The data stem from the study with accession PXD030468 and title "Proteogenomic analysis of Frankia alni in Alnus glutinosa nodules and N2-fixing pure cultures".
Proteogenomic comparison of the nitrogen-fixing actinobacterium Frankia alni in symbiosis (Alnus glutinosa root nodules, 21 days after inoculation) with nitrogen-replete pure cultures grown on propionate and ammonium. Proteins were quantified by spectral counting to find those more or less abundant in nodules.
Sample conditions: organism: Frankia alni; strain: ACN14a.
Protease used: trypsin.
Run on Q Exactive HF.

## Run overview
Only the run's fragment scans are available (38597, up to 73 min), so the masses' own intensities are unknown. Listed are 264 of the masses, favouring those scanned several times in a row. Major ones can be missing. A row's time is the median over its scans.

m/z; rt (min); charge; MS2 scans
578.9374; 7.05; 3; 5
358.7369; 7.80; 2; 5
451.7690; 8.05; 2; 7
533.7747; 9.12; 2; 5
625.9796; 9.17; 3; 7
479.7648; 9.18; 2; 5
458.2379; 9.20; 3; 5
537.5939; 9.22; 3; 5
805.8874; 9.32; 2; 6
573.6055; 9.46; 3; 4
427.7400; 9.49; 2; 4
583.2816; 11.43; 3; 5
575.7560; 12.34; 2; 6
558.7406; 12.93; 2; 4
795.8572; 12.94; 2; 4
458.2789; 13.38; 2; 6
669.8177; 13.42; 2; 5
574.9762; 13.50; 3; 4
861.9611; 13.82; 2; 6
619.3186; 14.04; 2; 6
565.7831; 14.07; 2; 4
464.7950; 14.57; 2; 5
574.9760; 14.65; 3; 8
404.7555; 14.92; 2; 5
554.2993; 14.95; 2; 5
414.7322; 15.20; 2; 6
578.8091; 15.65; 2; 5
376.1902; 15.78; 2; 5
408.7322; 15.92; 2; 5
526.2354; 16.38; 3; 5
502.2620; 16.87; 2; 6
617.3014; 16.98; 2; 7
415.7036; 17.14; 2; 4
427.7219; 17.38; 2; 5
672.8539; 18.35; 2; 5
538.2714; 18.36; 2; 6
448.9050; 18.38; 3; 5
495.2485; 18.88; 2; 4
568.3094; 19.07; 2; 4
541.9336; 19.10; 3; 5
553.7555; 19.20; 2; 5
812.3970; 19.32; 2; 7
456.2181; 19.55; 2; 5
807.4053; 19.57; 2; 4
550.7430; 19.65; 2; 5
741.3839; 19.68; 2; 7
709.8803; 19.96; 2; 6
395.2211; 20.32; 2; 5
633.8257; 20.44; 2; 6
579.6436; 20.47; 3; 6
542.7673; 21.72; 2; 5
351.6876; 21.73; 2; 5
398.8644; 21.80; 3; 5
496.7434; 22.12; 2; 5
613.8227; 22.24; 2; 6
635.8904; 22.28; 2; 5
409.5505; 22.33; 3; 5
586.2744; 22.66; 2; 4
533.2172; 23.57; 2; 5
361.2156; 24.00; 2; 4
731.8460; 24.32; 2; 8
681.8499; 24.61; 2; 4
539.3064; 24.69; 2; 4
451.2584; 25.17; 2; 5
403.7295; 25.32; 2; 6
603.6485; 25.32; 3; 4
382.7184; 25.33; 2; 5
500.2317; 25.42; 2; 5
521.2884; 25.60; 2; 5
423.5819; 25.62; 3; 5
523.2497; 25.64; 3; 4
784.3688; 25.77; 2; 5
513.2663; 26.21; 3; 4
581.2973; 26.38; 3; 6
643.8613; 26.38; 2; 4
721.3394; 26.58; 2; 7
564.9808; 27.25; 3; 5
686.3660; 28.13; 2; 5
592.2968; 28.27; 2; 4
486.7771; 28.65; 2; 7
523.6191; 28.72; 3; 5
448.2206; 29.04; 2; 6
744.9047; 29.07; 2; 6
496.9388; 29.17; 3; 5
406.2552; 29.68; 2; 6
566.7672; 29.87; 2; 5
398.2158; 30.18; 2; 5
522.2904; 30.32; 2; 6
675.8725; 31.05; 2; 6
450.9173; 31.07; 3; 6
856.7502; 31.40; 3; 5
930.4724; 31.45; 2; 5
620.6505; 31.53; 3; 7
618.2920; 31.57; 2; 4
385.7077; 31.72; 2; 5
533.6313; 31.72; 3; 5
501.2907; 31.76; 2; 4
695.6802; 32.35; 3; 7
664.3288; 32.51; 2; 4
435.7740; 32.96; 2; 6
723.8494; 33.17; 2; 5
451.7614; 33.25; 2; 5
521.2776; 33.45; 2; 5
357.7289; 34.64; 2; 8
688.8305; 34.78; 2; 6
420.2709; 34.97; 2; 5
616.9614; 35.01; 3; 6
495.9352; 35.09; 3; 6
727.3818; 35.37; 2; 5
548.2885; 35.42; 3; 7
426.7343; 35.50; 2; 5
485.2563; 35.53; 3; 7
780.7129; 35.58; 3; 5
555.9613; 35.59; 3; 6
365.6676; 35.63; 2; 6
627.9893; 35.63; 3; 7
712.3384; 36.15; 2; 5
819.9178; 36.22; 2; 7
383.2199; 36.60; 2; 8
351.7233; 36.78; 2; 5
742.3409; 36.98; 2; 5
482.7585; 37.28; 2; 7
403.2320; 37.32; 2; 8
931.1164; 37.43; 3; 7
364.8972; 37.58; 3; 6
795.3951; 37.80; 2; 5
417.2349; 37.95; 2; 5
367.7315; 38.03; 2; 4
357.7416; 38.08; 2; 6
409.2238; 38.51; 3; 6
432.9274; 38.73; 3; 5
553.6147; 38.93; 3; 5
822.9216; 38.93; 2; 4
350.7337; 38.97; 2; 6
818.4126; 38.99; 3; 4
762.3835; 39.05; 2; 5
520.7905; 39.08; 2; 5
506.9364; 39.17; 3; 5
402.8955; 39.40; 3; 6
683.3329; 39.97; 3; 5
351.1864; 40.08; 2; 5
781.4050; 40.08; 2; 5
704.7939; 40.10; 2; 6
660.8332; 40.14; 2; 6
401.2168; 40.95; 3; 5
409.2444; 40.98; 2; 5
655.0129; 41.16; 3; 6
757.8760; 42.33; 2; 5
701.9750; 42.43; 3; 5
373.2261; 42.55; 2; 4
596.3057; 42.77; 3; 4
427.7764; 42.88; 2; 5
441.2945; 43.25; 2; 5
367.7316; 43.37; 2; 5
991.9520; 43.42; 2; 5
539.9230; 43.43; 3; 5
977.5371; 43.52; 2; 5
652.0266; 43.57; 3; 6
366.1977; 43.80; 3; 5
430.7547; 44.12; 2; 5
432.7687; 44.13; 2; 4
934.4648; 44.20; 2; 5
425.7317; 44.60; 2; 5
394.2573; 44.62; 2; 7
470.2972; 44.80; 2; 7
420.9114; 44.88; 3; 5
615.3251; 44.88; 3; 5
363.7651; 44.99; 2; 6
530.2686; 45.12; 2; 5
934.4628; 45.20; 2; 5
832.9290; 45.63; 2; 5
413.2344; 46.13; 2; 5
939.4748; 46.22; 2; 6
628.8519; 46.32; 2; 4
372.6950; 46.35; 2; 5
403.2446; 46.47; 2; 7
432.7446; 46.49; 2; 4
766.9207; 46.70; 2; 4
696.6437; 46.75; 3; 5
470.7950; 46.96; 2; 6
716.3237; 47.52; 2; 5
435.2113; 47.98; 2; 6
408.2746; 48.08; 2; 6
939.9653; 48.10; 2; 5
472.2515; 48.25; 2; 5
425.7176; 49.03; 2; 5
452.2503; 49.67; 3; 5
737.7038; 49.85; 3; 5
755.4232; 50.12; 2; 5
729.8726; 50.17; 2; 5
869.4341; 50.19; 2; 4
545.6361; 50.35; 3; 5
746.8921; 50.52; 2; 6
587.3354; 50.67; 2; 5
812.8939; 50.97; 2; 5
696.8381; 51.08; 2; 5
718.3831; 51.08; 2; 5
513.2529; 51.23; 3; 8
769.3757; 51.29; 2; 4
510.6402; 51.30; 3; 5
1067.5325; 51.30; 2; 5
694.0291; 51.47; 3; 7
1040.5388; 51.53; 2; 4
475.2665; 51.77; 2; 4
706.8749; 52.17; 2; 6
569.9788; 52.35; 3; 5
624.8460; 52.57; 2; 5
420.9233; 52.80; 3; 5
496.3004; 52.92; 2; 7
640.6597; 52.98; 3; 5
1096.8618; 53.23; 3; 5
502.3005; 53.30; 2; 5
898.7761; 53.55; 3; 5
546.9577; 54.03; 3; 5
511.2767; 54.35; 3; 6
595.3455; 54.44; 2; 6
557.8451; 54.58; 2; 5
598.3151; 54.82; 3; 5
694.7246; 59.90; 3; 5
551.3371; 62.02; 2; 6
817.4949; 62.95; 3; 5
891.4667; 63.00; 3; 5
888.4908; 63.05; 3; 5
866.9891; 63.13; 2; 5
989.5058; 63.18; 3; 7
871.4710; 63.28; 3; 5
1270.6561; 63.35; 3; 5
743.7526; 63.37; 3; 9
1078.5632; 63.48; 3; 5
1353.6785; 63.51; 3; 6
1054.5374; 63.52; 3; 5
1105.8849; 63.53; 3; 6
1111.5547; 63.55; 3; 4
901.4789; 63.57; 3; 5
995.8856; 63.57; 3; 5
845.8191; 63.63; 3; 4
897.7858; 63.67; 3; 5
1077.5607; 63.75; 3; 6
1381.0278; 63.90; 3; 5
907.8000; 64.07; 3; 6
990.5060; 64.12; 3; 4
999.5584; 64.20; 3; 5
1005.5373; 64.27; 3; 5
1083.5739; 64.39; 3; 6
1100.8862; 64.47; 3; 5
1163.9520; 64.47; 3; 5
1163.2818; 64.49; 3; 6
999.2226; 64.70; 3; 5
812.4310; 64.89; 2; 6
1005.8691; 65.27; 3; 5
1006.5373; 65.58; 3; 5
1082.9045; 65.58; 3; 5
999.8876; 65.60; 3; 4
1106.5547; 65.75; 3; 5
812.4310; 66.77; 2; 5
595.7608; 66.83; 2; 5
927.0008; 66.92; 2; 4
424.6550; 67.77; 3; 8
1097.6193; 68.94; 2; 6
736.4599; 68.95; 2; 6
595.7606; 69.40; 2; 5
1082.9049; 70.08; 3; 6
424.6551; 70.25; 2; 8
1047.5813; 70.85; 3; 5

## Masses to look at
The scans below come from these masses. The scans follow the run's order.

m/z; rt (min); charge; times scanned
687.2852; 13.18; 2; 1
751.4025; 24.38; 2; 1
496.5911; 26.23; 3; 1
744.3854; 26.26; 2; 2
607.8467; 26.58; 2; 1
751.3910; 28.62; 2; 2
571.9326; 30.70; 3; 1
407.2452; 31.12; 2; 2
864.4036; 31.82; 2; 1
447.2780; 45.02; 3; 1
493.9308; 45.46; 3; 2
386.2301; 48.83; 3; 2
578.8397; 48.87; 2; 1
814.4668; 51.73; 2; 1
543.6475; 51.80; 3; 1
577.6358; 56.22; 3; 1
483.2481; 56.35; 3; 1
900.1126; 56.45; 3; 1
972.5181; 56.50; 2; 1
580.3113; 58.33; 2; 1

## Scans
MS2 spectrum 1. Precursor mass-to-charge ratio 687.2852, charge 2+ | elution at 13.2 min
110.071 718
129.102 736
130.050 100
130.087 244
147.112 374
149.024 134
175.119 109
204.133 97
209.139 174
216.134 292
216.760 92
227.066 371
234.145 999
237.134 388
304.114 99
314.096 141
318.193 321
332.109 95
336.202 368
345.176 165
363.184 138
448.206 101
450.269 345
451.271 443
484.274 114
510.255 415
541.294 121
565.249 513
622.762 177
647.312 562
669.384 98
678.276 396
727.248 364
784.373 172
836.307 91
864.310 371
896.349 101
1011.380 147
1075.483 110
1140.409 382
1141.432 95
Candidate: [+42.0106]-SDSEEHHFESK
Confidence: very strong, 99%
Other candidates: none close
Labelled peaks:
H immonium: 110.071
y1-H2O: 129.102
b1: 130.050
y1-NH3: 130.087
y1: 147.112
y2-H2O: 216.134
b2-H2O: 227.066
y2: 234.145
a3: 304.114
b3-H2O: 314.096
b3: 332.109
y3-H2O: 345.176
y3: 363.184
y7-H2O++: 448.206
y4: 510.255
y9++: 565.249
y10++: 622.762
y5: 647.312
parent-H2O++: 678.276
b6: 727.248
y6: 784.373
b7: 864.310
b8: 1011.380

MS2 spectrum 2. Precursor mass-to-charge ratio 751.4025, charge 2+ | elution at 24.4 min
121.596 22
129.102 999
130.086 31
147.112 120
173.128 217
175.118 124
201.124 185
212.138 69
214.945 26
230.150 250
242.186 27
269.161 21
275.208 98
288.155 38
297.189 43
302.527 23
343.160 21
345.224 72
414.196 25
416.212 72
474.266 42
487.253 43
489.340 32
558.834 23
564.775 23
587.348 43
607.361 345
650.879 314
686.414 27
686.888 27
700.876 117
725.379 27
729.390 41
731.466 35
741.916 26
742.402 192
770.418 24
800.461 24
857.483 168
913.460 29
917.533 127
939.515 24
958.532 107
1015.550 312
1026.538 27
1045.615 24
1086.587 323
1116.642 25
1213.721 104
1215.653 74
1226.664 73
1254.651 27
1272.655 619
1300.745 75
Candidate: TKGEAGTGNVVE[+14.0157]AVR
Confidence: weak, 55%
Other candidates: none close
Labelled peaks:
y1: 175.118
b2-H2O: 212.138
b2: 230.150
b3-H2O: 269.161
b8-NH3++: 343.160
y3: 345.224
b4: 416.212
b5: 487.253
y5: 587.348
y6: 686.414
y14++: 700.876
parent-H2O++: 742.402
y7: 800.461
y8: 857.483
y9: 958.532
y10: 1015.550
y11: 1086.587
y13-H2O: 1254.651
y13: 1272.655

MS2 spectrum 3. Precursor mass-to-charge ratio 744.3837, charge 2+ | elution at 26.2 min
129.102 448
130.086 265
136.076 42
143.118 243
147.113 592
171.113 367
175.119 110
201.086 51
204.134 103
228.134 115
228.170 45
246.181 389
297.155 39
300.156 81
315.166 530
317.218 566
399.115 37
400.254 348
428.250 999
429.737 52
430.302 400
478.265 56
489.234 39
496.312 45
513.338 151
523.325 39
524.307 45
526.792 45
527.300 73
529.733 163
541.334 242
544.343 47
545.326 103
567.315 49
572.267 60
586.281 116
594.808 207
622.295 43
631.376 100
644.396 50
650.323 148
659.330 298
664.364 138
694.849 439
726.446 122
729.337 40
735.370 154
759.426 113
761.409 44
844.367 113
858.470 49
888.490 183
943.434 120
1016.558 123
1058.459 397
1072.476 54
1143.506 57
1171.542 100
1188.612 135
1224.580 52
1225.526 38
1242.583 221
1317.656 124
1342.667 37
Candidate: VAEGDKEDVDLAVK
Confidence: very strong, 99%
Other candidates: none close
Labelled peaks:
y1-H2O: 129.102
y1-NH3: 130.086
a2: 143.118
y1: 147.113
b2: 171.113
int(AE): 201.086
y2-H2O: 228.170
y2: 246.181
b3: 300.156
y3: 317.218
y4: 430.302
b10++: 529.733
y5: 545.326
b11++: 586.281
y11++: 594.808
y6: 644.396
y12-H2O++: 650.323
y12++: 659.330
y13++: 694.849
b7: 729.337
parent-H2O++: 735.370
y7: 759.426
b8: 844.367
b9: 943.434
y9: 1016.558
b10: 1058.459
b11: 1171.542
y11: 1188.612
b12-H2O: 1224.580
b12: 1242.583
y12: 1317.656

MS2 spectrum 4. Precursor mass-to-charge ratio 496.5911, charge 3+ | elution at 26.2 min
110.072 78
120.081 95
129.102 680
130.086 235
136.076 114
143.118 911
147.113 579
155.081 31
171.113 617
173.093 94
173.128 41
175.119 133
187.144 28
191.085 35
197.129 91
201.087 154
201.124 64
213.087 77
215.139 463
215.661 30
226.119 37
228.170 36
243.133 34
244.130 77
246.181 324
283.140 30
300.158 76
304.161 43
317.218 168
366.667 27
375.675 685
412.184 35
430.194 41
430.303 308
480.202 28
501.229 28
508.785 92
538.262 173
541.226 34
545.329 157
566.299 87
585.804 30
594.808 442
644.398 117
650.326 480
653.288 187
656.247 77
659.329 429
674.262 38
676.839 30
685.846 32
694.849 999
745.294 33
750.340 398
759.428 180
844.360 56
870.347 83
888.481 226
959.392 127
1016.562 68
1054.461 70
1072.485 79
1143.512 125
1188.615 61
Same neutral mass as scan 3, in a different charge state and at about the same time. Shared peaks include that scan's y5, y6, y7, y9, y11, y11++, y12++ and y13++.
Candidate: VAEGDKEDVDLAVK
Confidence: very strong, 99%
Other candidates: none close
Labelled peaks:
y1-H2O: 129.102
y1-NH3: 130.086
a2: 143.118
y1: 147.113
b2: 171.113
int(AE-CO): 173.093
int(AE): 201.087
y2-H2O: 228.170
int(DK): 244.130
y2: 246.181
b3: 300.158
y3: 317.218
int(EGDK): 430.194
y4: 430.303
y9++: 508.785
y5: 545.329
y10++: 566.299
y11-H2O++: 585.804
y11++: 594.808
y6: 644.398
y12-H2O++: 650.326
y12++: 659.329
y13-H2O++: 685.846
y13++: 694.849
y7: 759.428
y9: 1016.562
y11: 1188.615

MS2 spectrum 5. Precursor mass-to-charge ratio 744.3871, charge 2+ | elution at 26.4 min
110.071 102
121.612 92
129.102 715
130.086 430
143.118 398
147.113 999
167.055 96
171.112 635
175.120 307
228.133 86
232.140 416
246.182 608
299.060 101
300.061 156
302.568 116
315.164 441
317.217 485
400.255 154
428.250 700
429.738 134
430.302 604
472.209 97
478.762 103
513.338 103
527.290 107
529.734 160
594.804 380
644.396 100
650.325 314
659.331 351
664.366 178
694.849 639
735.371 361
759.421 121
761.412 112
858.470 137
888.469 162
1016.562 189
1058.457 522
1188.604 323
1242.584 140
The same precursor as scan 3 and at about the same time. The peaks in common include that scan's y4, y6, y7, y9, y11, y11++, y12++ and y13++.
Candidate: VAEGDKEDVDLAVK
Confidence: strong, 90%
Other candidates: none close
Labelled peaks:
y1-H2O: 129.102
y1-NH3: 130.086
a2: 143.118
y1: 147.113
b2: 171.112
y2: 246.182
y3: 317.217
y4: 430.302
b5: 472.209
b10++: 529.734
y11++: 594.804
y6: 644.396
y12-H2O++: 650.325
y12++: 659.331
y13++: 694.849
parent-H2O++: 735.371
y7: 759.421
y8: 888.469
y9: 1016.562
b10: 1058.457
y11: 1188.604
b12: 1242.584

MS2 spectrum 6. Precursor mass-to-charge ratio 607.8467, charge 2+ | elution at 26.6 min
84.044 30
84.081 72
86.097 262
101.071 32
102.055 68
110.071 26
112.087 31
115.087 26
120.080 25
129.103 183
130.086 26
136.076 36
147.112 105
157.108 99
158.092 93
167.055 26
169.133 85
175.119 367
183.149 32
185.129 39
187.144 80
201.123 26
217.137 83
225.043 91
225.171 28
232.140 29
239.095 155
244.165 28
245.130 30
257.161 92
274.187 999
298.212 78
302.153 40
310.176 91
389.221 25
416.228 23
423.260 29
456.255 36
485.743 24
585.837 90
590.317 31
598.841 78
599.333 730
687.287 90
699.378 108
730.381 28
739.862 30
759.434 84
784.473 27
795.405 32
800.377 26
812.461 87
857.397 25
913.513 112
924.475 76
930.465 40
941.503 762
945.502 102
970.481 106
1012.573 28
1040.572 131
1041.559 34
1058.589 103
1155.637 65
Candidate: RIGEATALEVR
Confidence: very strong, 99%
Other candidates: none close
Labelled peaks:
E-H2O immonium: 84.044
L/I immonium: 86.097
E immonium: 102.055
R-NH3 immonium: 112.087
y1-H2O: 157.108
y1-NH3: 158.092
y1: 175.119
int(AL): 185.129
y2-NH3: 257.161
y2: 274.187
b4: 456.255
parent-H2O++: 598.841
parent-NH3++: 599.333
b7: 699.378
y7: 759.434
b8: 812.461
a9: 913.513
b9-NH3: 924.475
b9: 941.503
y9: 945.502
a10: 1012.573
b10: 1040.572
y10-NH3: 1041.559
y10: 1058.589

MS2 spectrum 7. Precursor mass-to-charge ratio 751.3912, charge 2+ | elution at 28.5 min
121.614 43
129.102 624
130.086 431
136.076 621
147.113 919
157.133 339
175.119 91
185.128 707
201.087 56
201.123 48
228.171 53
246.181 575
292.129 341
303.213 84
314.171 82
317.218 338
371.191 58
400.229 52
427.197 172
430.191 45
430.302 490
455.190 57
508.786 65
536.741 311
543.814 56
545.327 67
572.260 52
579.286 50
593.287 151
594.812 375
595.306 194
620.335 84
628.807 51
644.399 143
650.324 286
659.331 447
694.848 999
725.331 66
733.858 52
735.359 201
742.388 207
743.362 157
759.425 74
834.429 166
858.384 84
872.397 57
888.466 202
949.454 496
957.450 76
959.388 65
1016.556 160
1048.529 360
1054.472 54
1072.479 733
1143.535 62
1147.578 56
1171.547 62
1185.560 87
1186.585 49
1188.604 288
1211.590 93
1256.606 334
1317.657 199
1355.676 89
Candidate: no reliable match

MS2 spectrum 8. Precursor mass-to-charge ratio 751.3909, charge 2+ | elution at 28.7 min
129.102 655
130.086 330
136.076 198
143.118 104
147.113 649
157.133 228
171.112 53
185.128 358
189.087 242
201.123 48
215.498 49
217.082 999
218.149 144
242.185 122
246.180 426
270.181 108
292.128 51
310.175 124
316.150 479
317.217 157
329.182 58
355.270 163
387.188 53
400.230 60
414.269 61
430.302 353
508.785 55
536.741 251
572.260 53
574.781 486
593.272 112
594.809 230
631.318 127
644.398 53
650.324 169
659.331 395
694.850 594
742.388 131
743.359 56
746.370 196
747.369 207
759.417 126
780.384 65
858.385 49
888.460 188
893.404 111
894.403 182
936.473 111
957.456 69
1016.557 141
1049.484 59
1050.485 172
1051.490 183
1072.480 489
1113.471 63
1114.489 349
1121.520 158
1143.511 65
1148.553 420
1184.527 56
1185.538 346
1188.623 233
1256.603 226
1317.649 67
Candidate: unidentified

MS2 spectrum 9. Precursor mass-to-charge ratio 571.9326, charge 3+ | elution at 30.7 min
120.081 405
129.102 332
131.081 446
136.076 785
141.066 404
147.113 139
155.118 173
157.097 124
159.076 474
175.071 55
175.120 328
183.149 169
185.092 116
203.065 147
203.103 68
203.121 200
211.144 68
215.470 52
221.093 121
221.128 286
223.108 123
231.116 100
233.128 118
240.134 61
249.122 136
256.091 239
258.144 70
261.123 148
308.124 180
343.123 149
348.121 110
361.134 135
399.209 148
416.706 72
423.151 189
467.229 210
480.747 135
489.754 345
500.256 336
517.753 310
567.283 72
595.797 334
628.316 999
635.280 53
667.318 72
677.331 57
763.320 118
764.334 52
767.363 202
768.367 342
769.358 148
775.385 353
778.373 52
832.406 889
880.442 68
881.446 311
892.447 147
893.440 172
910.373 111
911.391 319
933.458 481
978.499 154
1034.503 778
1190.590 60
Candidate: GTDSYGVTTGFGATSHR
Confidence: very strong, 99%
Other candidates: none close
Labelled peaks:
F immonium: 120.081
int(GV-CO): 129.102
a2: 131.081
Y immonium: 136.076
b2-H2O: 141.066
int(GV): 157.097
b2: 159.076
int(DS-CO): 175.071
y1: 175.120
int(TT-H2O): 185.092
int(DS): 203.065
int(TT): 203.103
int(YG): 221.093
int(GVT-H2O): 240.134
b3-H2O: 256.091
int(GVT): 258.144
int(SYG): 308.124
b4-H2O: 343.123
b4: 361.134
y3: 399.209
y8++: 416.706
int(DSYG): 423.151
y9++: 467.229
y4: 500.256
y10++: 517.753
y11++: 567.283
y12++: 595.797
y6: 628.316
y13++: 677.331
b8-H2O: 763.320
y15-H2O++: 769.358
y7: 775.385
y8: 832.406
y9: 933.458
y10: 1034.503
y12: 1190.590

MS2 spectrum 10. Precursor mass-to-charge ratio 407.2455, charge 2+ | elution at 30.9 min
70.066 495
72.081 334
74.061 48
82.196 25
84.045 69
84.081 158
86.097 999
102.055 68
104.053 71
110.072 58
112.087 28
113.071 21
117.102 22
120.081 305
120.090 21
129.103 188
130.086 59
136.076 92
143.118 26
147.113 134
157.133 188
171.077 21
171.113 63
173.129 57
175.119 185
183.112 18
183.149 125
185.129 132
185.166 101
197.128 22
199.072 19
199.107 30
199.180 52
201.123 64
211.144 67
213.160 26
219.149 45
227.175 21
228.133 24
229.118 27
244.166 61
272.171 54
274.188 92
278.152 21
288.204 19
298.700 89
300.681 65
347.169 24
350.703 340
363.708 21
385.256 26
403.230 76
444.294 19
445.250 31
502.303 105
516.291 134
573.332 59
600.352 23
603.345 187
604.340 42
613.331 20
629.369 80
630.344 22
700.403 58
Candidate: LPTVEVR
Confidence: strong, 90%
Other candidates: none close
Labelled peaks:
P immonium: 70.066
V immonium: 72.081
T immonium: 74.061
E-H2O immonium: 84.045
L/I immonium: 86.097
E immonium: 102.055
R-NH3 immonium: 112.087
int(PT-CO): 171.113
int(TV-CO): 173.129
y1: 175.119
int(TV-H2O): 183.112
a2: 183.149
int(PT): 199.107
int(TV): 201.123
b2: 211.144
int(VE): 229.118
y2: 274.188
y6++: 350.703
y3: 403.230
y4: 502.303
y5: 603.345
y6: 700.403

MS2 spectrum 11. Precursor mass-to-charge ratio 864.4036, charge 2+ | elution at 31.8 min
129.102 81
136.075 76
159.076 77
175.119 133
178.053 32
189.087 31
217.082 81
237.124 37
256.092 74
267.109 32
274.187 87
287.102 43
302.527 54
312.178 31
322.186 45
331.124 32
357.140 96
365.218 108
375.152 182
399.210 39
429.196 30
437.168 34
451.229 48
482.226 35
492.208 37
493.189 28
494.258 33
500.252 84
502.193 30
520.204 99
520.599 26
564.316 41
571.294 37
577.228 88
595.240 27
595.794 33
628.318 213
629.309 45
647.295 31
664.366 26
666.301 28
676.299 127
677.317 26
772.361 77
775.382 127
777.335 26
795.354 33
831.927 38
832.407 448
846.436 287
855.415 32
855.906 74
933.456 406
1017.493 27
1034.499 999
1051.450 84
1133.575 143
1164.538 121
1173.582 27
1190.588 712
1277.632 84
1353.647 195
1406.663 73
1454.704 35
Candidate: unidentified

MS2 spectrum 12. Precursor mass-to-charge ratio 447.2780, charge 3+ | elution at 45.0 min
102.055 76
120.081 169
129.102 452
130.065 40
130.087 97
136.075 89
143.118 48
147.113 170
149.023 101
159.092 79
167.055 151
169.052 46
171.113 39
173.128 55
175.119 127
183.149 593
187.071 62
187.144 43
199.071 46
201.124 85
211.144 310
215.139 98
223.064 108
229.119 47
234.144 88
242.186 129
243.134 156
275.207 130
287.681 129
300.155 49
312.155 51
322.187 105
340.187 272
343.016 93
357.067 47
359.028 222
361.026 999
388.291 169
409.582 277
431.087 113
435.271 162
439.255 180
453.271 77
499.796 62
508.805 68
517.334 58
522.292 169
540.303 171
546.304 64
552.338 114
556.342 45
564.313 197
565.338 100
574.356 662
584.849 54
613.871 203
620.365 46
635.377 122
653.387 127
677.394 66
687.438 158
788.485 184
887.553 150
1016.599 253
Candidate: VPIEITIGELKK
Confidence: very strong, 99%
Other candidates: none close
Labelled peaks:
E immonium: 102.055
y1-H2O: 129.102
y1-NH3: 130.087
y1: 147.113
y2: 275.207
y5++: 287.681
int(IGE): 300.155
int(PIE): 340.187
y3: 388.291
b4: 439.255
int(PIEI): 453.271
y4: 517.334
b5: 552.338
y5-H2O: 556.342
y5: 574.356
b6-H2O: 635.377
b6: 653.387
y6: 687.438
y7: 788.485

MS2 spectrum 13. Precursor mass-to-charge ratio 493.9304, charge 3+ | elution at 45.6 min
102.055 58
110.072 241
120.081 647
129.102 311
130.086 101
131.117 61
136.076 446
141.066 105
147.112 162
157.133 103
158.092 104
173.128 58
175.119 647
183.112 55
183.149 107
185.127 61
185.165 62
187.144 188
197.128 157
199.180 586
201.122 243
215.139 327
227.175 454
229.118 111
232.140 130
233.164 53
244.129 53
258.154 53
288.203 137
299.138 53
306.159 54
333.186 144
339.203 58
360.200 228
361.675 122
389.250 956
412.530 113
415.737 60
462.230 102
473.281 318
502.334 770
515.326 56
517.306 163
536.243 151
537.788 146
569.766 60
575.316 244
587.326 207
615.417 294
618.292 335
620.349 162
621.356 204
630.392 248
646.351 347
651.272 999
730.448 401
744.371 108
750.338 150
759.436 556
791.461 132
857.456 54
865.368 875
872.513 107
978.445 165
Candidate: TRYDDVDLITIR
Confidence: very strong, 99%
Other candidates: none close
Labelled peaks:
Y immonium: 136.076
y1-NH3: 158.092
y1: 175.119
int(IT-CO): 187.144
int(IT-H2O): 197.128
int(LI-CO): 199.180
int(DL-CO): 201.122
int(IT): 215.139
int(LI): 227.175
int(DL): 229.118
b2: 258.154
y2: 288.203
y3: 389.250
y4: 502.334
b4: 536.243
y5: 615.417
b5: 651.272
y6: 730.448
b6: 750.338
b7: 865.368
b8: 978.445

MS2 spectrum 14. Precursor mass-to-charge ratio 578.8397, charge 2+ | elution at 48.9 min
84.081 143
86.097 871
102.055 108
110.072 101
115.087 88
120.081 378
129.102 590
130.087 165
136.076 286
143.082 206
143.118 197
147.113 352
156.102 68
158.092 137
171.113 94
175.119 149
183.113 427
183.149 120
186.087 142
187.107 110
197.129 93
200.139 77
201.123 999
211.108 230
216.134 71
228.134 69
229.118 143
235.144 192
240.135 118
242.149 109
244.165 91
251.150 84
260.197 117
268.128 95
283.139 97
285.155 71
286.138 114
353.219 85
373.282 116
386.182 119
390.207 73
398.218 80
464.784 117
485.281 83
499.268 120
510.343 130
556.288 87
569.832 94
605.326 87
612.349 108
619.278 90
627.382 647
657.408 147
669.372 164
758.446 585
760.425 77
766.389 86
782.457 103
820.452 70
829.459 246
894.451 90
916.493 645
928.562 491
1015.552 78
Candidate: EVGLTFHLLK
Confidence: very strong, 99%
Other candidates: none close
Labelled peaks:
K-NH3 immonium: 84.081
L/I immonium: 86.097
a1: 102.055
H immonium: 110.072
F immonium: 120.081
y1-H2O: 129.102
y1-NH3: 130.087
int(GL-CO): 143.118
y1: 147.113
int(GL): 171.113
a2: 201.123
b2-H2O: 211.108
b2: 229.118
int(HL): 251.150
y2: 260.197
b3-H2O: 268.128
b3: 286.138
y3: 373.282
int(TFH): 386.182
int(FHL): 398.218
y8++: 464.784
int(LTFH): 499.268
y4: 510.343
parent-H2O++: 569.832
y5: 657.408
b7-H2O: 766.389
y8: 928.562

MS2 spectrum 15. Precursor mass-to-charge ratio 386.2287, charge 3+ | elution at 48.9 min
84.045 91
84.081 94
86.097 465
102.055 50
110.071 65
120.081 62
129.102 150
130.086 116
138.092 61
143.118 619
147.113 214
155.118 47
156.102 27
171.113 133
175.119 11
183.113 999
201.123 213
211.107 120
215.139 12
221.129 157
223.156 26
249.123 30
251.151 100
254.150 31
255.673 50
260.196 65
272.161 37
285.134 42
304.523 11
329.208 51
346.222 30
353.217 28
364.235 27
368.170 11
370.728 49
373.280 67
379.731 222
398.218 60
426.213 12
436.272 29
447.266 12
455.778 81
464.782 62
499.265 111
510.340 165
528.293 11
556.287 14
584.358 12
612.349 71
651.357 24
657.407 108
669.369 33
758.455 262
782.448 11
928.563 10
Same neutral mass as scan 14, at another charge and at about the same time. Shared peaks include that scan's y1, y2, y3, y4, y5, y8 and y8++.
Candidate: EVGLTFHLLK
Confidence: very strong, 99%
Other candidates: none close
Labelled peaks:
E-H2O immonium: 84.045
K-NH3 immonium: 84.081
L/I immonium: 86.097
a1: 102.055
H immonium: 110.071
F immonium: 120.081
y1-H2O: 129.102
y1-NH3: 130.086
int(GL-CO): 143.118
y1: 147.113
int(GL): 171.113
a2: 201.123
b2-H2O: 211.107
int(LT): 215.139
int(TF-CO): 221.129
int(HL-CO): 223.156
int(TF): 249.123
int(HL): 251.151
int(GLT-H2O): 254.150
y4++: 255.673
y2: 260.196
int(GLT): 272.161
int(FH): 285.134
y5++: 329.208
int(HLL): 364.235
y6-H2O++: 370.728
y3: 373.280
y6++: 379.731
int(FHL): 398.218
y7++: 436.272
y8-H2O++: 455.778
y8++: 464.782
int(LTFH): 499.265
y4: 510.340
y5: 657.407
y6: 758.455
y8: 928.563

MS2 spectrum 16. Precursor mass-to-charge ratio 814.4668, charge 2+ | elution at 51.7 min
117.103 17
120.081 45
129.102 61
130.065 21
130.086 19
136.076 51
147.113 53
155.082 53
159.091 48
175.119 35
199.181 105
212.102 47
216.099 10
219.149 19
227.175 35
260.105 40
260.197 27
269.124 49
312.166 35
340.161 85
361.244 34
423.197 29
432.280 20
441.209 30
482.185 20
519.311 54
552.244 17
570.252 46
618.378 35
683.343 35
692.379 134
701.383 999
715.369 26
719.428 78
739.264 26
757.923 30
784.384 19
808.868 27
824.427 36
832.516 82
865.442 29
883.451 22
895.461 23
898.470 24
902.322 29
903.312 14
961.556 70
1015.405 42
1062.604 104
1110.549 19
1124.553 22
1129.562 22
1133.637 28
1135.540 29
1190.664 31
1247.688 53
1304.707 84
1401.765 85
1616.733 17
Candidate: LLPGGGATELTVSATLK
Confidence: very strong, 99%
Other candidates: none close
Labelled peaks:
y1-H2O: 129.102
y1-NH3: 130.086
y1: 147.113
int(PG): 155.082
a2: 199.181
int(PGG): 212.102
b2: 227.175
y2: 260.197
int(PGGG): 269.124
int(PGGGA): 340.161
y3: 361.244
y4: 432.280
int(PGGGAT): 441.209
y5: 519.311
y6: 618.378
y15-H2O++: 692.379
y15++: 701.383
y7: 719.428
y16++: 757.923
y8: 832.516
y9: 961.556
y10: 1062.604
y11: 1133.637
y12: 1190.664
y13: 1247.688
y14: 1304.707
y15: 1401.765

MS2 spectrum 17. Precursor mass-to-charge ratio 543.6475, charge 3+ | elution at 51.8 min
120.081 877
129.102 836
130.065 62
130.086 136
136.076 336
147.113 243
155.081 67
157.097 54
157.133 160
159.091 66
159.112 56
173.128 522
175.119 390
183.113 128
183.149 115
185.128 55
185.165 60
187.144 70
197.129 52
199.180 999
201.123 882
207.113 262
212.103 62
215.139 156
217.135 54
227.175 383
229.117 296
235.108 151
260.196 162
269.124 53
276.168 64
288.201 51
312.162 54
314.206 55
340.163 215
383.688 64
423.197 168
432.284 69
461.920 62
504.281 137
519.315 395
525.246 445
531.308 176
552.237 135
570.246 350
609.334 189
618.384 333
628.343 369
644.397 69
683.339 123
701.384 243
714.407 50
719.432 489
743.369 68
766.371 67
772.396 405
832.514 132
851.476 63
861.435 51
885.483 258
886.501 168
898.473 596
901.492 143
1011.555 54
Candidate: LLPGGGATELTVSATLK picked at isotope +1
Confidence: very strong, 99%
Other candidates: none close
Labelled peaks:
y1-H2O: 129.102
y1-NH3: 130.086
y1: 147.113
a2: 199.180
int(PGG): 212.103
b2: 227.175
y2: 260.196
int(PGGG): 269.124
int(LTV): 314.206
int(PGGGA): 340.163
y4: 432.284
y5: 519.315
y6: 618.384
y15++: 701.384
y7: 719.432
y8: 832.514

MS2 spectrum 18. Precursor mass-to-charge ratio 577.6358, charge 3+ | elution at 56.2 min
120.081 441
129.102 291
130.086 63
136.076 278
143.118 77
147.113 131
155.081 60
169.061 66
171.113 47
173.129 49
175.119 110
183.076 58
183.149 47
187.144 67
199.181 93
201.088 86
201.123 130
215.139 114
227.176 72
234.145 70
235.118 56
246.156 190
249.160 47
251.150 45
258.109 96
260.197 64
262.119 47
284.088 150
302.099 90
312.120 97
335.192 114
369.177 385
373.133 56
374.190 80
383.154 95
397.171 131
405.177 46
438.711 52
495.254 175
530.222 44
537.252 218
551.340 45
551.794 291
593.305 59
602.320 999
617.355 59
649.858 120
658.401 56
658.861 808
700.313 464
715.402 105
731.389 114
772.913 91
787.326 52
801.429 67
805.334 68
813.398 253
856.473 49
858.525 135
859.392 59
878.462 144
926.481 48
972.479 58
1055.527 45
Candidate: EGDILTLLESEREAR
Confidence: very strong, 99%
Other candidates: none close
Labelled peaks:
b2-H2O: 169.061
y1: 175.119
int(EA-H2O): 183.076
int(LT-CO): 187.144
int(IL-CO): 199.181
int(EA): 201.088
int(LT): 215.139
int(IL): 227.176
y2: 246.156
b3-H2O: 284.088
b3: 302.099
y6++: 374.190
b4-H2O: 397.171
y7++: 438.711
y8++: 495.254
y9++: 551.794
y10++: 602.320
y11-H2O++: 649.858
y11++: 658.861
y12++: 715.402
y13++: 772.913
y14++: 801.429
y7-NH3: 859.392
y8-NH3: 972.479

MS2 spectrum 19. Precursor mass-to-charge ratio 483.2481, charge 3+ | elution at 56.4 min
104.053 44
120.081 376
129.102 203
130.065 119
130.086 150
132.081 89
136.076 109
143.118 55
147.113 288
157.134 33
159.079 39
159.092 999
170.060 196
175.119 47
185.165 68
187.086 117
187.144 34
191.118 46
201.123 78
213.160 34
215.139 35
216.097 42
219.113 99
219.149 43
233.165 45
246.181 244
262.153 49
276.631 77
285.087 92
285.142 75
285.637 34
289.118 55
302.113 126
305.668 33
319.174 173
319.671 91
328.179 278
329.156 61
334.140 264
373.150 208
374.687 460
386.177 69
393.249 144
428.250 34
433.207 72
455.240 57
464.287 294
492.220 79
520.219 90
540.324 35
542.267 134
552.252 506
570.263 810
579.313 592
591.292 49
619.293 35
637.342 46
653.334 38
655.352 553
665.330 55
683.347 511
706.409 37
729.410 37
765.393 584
Candidate: DGRGPSIWDAFVK
Confidence: very strong, 99%
Other candidates: none close
Labelled peaks:
F immonium: 120.081
y1-H2O: 129.102
y1-NH3: 130.086
y1: 147.113
W immonium: 159.092
int(AF-CO): 191.118
int(SI): 201.123
int(AF): 219.113
y2: 246.181
b6-H2O++: 276.631
b6++: 285.637
int(WD): 302.113
b3: 329.156
int(DAF): 334.140
int(WDA): 373.150
y6-NH3++: 374.687
b4: 386.177
y3: 393.249
int(DAFV): 433.207
y4: 464.287
int(WDAF): 520.219
a6: 542.267
b6-H2O: 552.252
b6: 570.263
y5: 579.313
a7: 655.352
b7-H2O: 665.330
b7: 683.347
y6: 765.393

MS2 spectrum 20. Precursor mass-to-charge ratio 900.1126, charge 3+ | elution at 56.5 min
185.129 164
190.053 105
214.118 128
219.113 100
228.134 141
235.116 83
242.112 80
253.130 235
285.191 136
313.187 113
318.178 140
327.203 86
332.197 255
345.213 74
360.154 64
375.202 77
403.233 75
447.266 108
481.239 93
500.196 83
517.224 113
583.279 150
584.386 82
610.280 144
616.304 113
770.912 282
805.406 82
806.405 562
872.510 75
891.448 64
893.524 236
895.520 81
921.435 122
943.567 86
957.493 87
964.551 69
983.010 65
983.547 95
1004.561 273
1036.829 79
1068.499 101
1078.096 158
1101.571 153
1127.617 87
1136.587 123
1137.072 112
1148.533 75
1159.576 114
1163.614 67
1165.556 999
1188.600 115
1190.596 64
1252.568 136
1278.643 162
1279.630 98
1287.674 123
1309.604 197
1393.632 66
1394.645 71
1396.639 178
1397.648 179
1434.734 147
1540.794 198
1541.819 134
Candidate: TSDNVVYVASEVGVLPMDESKVTMK
Confidence: strong, 90%
Other candidates: none close
Labelled peaks:
int(NVV): 313.187
b5-NH3: 500.196
b5: 517.224
y10++: 583.279
b6: 616.304
y7-NH3: 805.406
y9: 1068.499
b11-NH3: 1148.533
b11: 1165.556
y11: 1278.643
y13: 1434.734
Further peaks fit a co-eluting peptide: AIFASGSPFDPVQYDGK (2+, m/z 899.94): b2 185.129, b3 332.197, b4 403.233, y5 610.280, y7 806.405, y8 921.435, y12 1309.604, y13 1396.639

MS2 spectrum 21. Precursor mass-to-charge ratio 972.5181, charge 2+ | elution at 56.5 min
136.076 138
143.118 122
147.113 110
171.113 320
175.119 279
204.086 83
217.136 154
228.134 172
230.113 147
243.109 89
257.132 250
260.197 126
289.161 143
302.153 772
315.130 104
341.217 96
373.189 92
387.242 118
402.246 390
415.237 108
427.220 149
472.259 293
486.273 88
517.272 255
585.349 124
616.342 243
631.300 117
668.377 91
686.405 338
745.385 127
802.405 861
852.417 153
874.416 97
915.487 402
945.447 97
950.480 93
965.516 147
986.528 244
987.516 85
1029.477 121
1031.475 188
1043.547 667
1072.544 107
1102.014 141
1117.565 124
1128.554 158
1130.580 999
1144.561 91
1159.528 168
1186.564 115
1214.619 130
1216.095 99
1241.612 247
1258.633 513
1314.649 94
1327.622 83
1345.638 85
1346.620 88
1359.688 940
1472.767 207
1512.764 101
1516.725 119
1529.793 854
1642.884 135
Candidate: no peptide assigned

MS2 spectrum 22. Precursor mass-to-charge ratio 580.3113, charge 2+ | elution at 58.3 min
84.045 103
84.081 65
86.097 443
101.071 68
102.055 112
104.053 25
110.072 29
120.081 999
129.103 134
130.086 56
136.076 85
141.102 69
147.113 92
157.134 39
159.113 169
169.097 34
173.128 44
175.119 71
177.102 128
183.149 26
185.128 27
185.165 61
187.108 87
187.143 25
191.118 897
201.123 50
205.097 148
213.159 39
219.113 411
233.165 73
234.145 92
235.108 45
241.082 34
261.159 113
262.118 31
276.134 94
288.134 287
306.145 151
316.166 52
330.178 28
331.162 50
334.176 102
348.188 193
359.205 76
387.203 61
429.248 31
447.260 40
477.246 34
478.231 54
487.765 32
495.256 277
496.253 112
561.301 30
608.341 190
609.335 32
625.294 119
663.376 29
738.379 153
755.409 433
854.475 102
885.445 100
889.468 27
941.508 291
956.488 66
Candidate: AFSVFLFNSK
Confidence: very strong, 99%
Other candidates: none close
Labelled peaks:
K-NH3 immonium: 84.081
L/I immonium: 86.097
F immonium: 120.081
y1-H2O: 129.103
y1-NH3: 130.086
y1: 147.113
int(SV-CO): 159.113
int(SV-H2O): 169.097
int(SV): 187.108
a2: 191.118
b2: 219.113
int(FL-CO): 233.165
y2: 234.145
int(FS): 235.108
int(FL): 261.159
int(FN): 262.118
b3-H2O: 288.134
b3: 306.145
int(FSV-H2O): 316.166
y3-H2O: 330.178
y3-NH3: 331.162
int(FSV): 334.176
y3: 348.188
b4-H2O: 387.203
int(SVFL): 447.260
y4-H2O: 477.246
y4-NH3: 478.231
y4: 495.256
y5: 608.341
y6-NH3: 738.379
y6: 755.409
y7: 854.475
y8: 941.508

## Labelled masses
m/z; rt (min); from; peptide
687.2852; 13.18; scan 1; [+42.0106]-SDSEEHHFESK
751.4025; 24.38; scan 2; TKGEAGTGNVVE[+14.0157]AVR (uncertain)
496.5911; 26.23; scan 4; VAEGDKEDVDLAVK
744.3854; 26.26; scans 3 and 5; VAEGDKEDVDLAVK
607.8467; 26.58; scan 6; RIGEATALEVR
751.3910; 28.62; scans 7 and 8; unassigned
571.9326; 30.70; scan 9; GTDSYGVTTGFGATSHR
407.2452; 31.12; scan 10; LPTVEVR
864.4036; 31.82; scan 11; unassigned
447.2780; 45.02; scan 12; VPIEITIGELKK
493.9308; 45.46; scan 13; TRYDDVDLITIR
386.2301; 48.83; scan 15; EVGLTFHLLK
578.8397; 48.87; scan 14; EVGLTFHLLK
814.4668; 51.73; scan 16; LLPGGGATELTVSATLK
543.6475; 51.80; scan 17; LLPGGGATELTVSATLK picked at isotope +1
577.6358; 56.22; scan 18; EGDILTLLESEREAR
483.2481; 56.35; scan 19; DGRGPSIWDAFVK
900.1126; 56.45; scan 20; TSDNVVYVASEVGVLPMDESKVTMK
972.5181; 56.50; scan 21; unassigned
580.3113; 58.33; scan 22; AFSVFLFNSK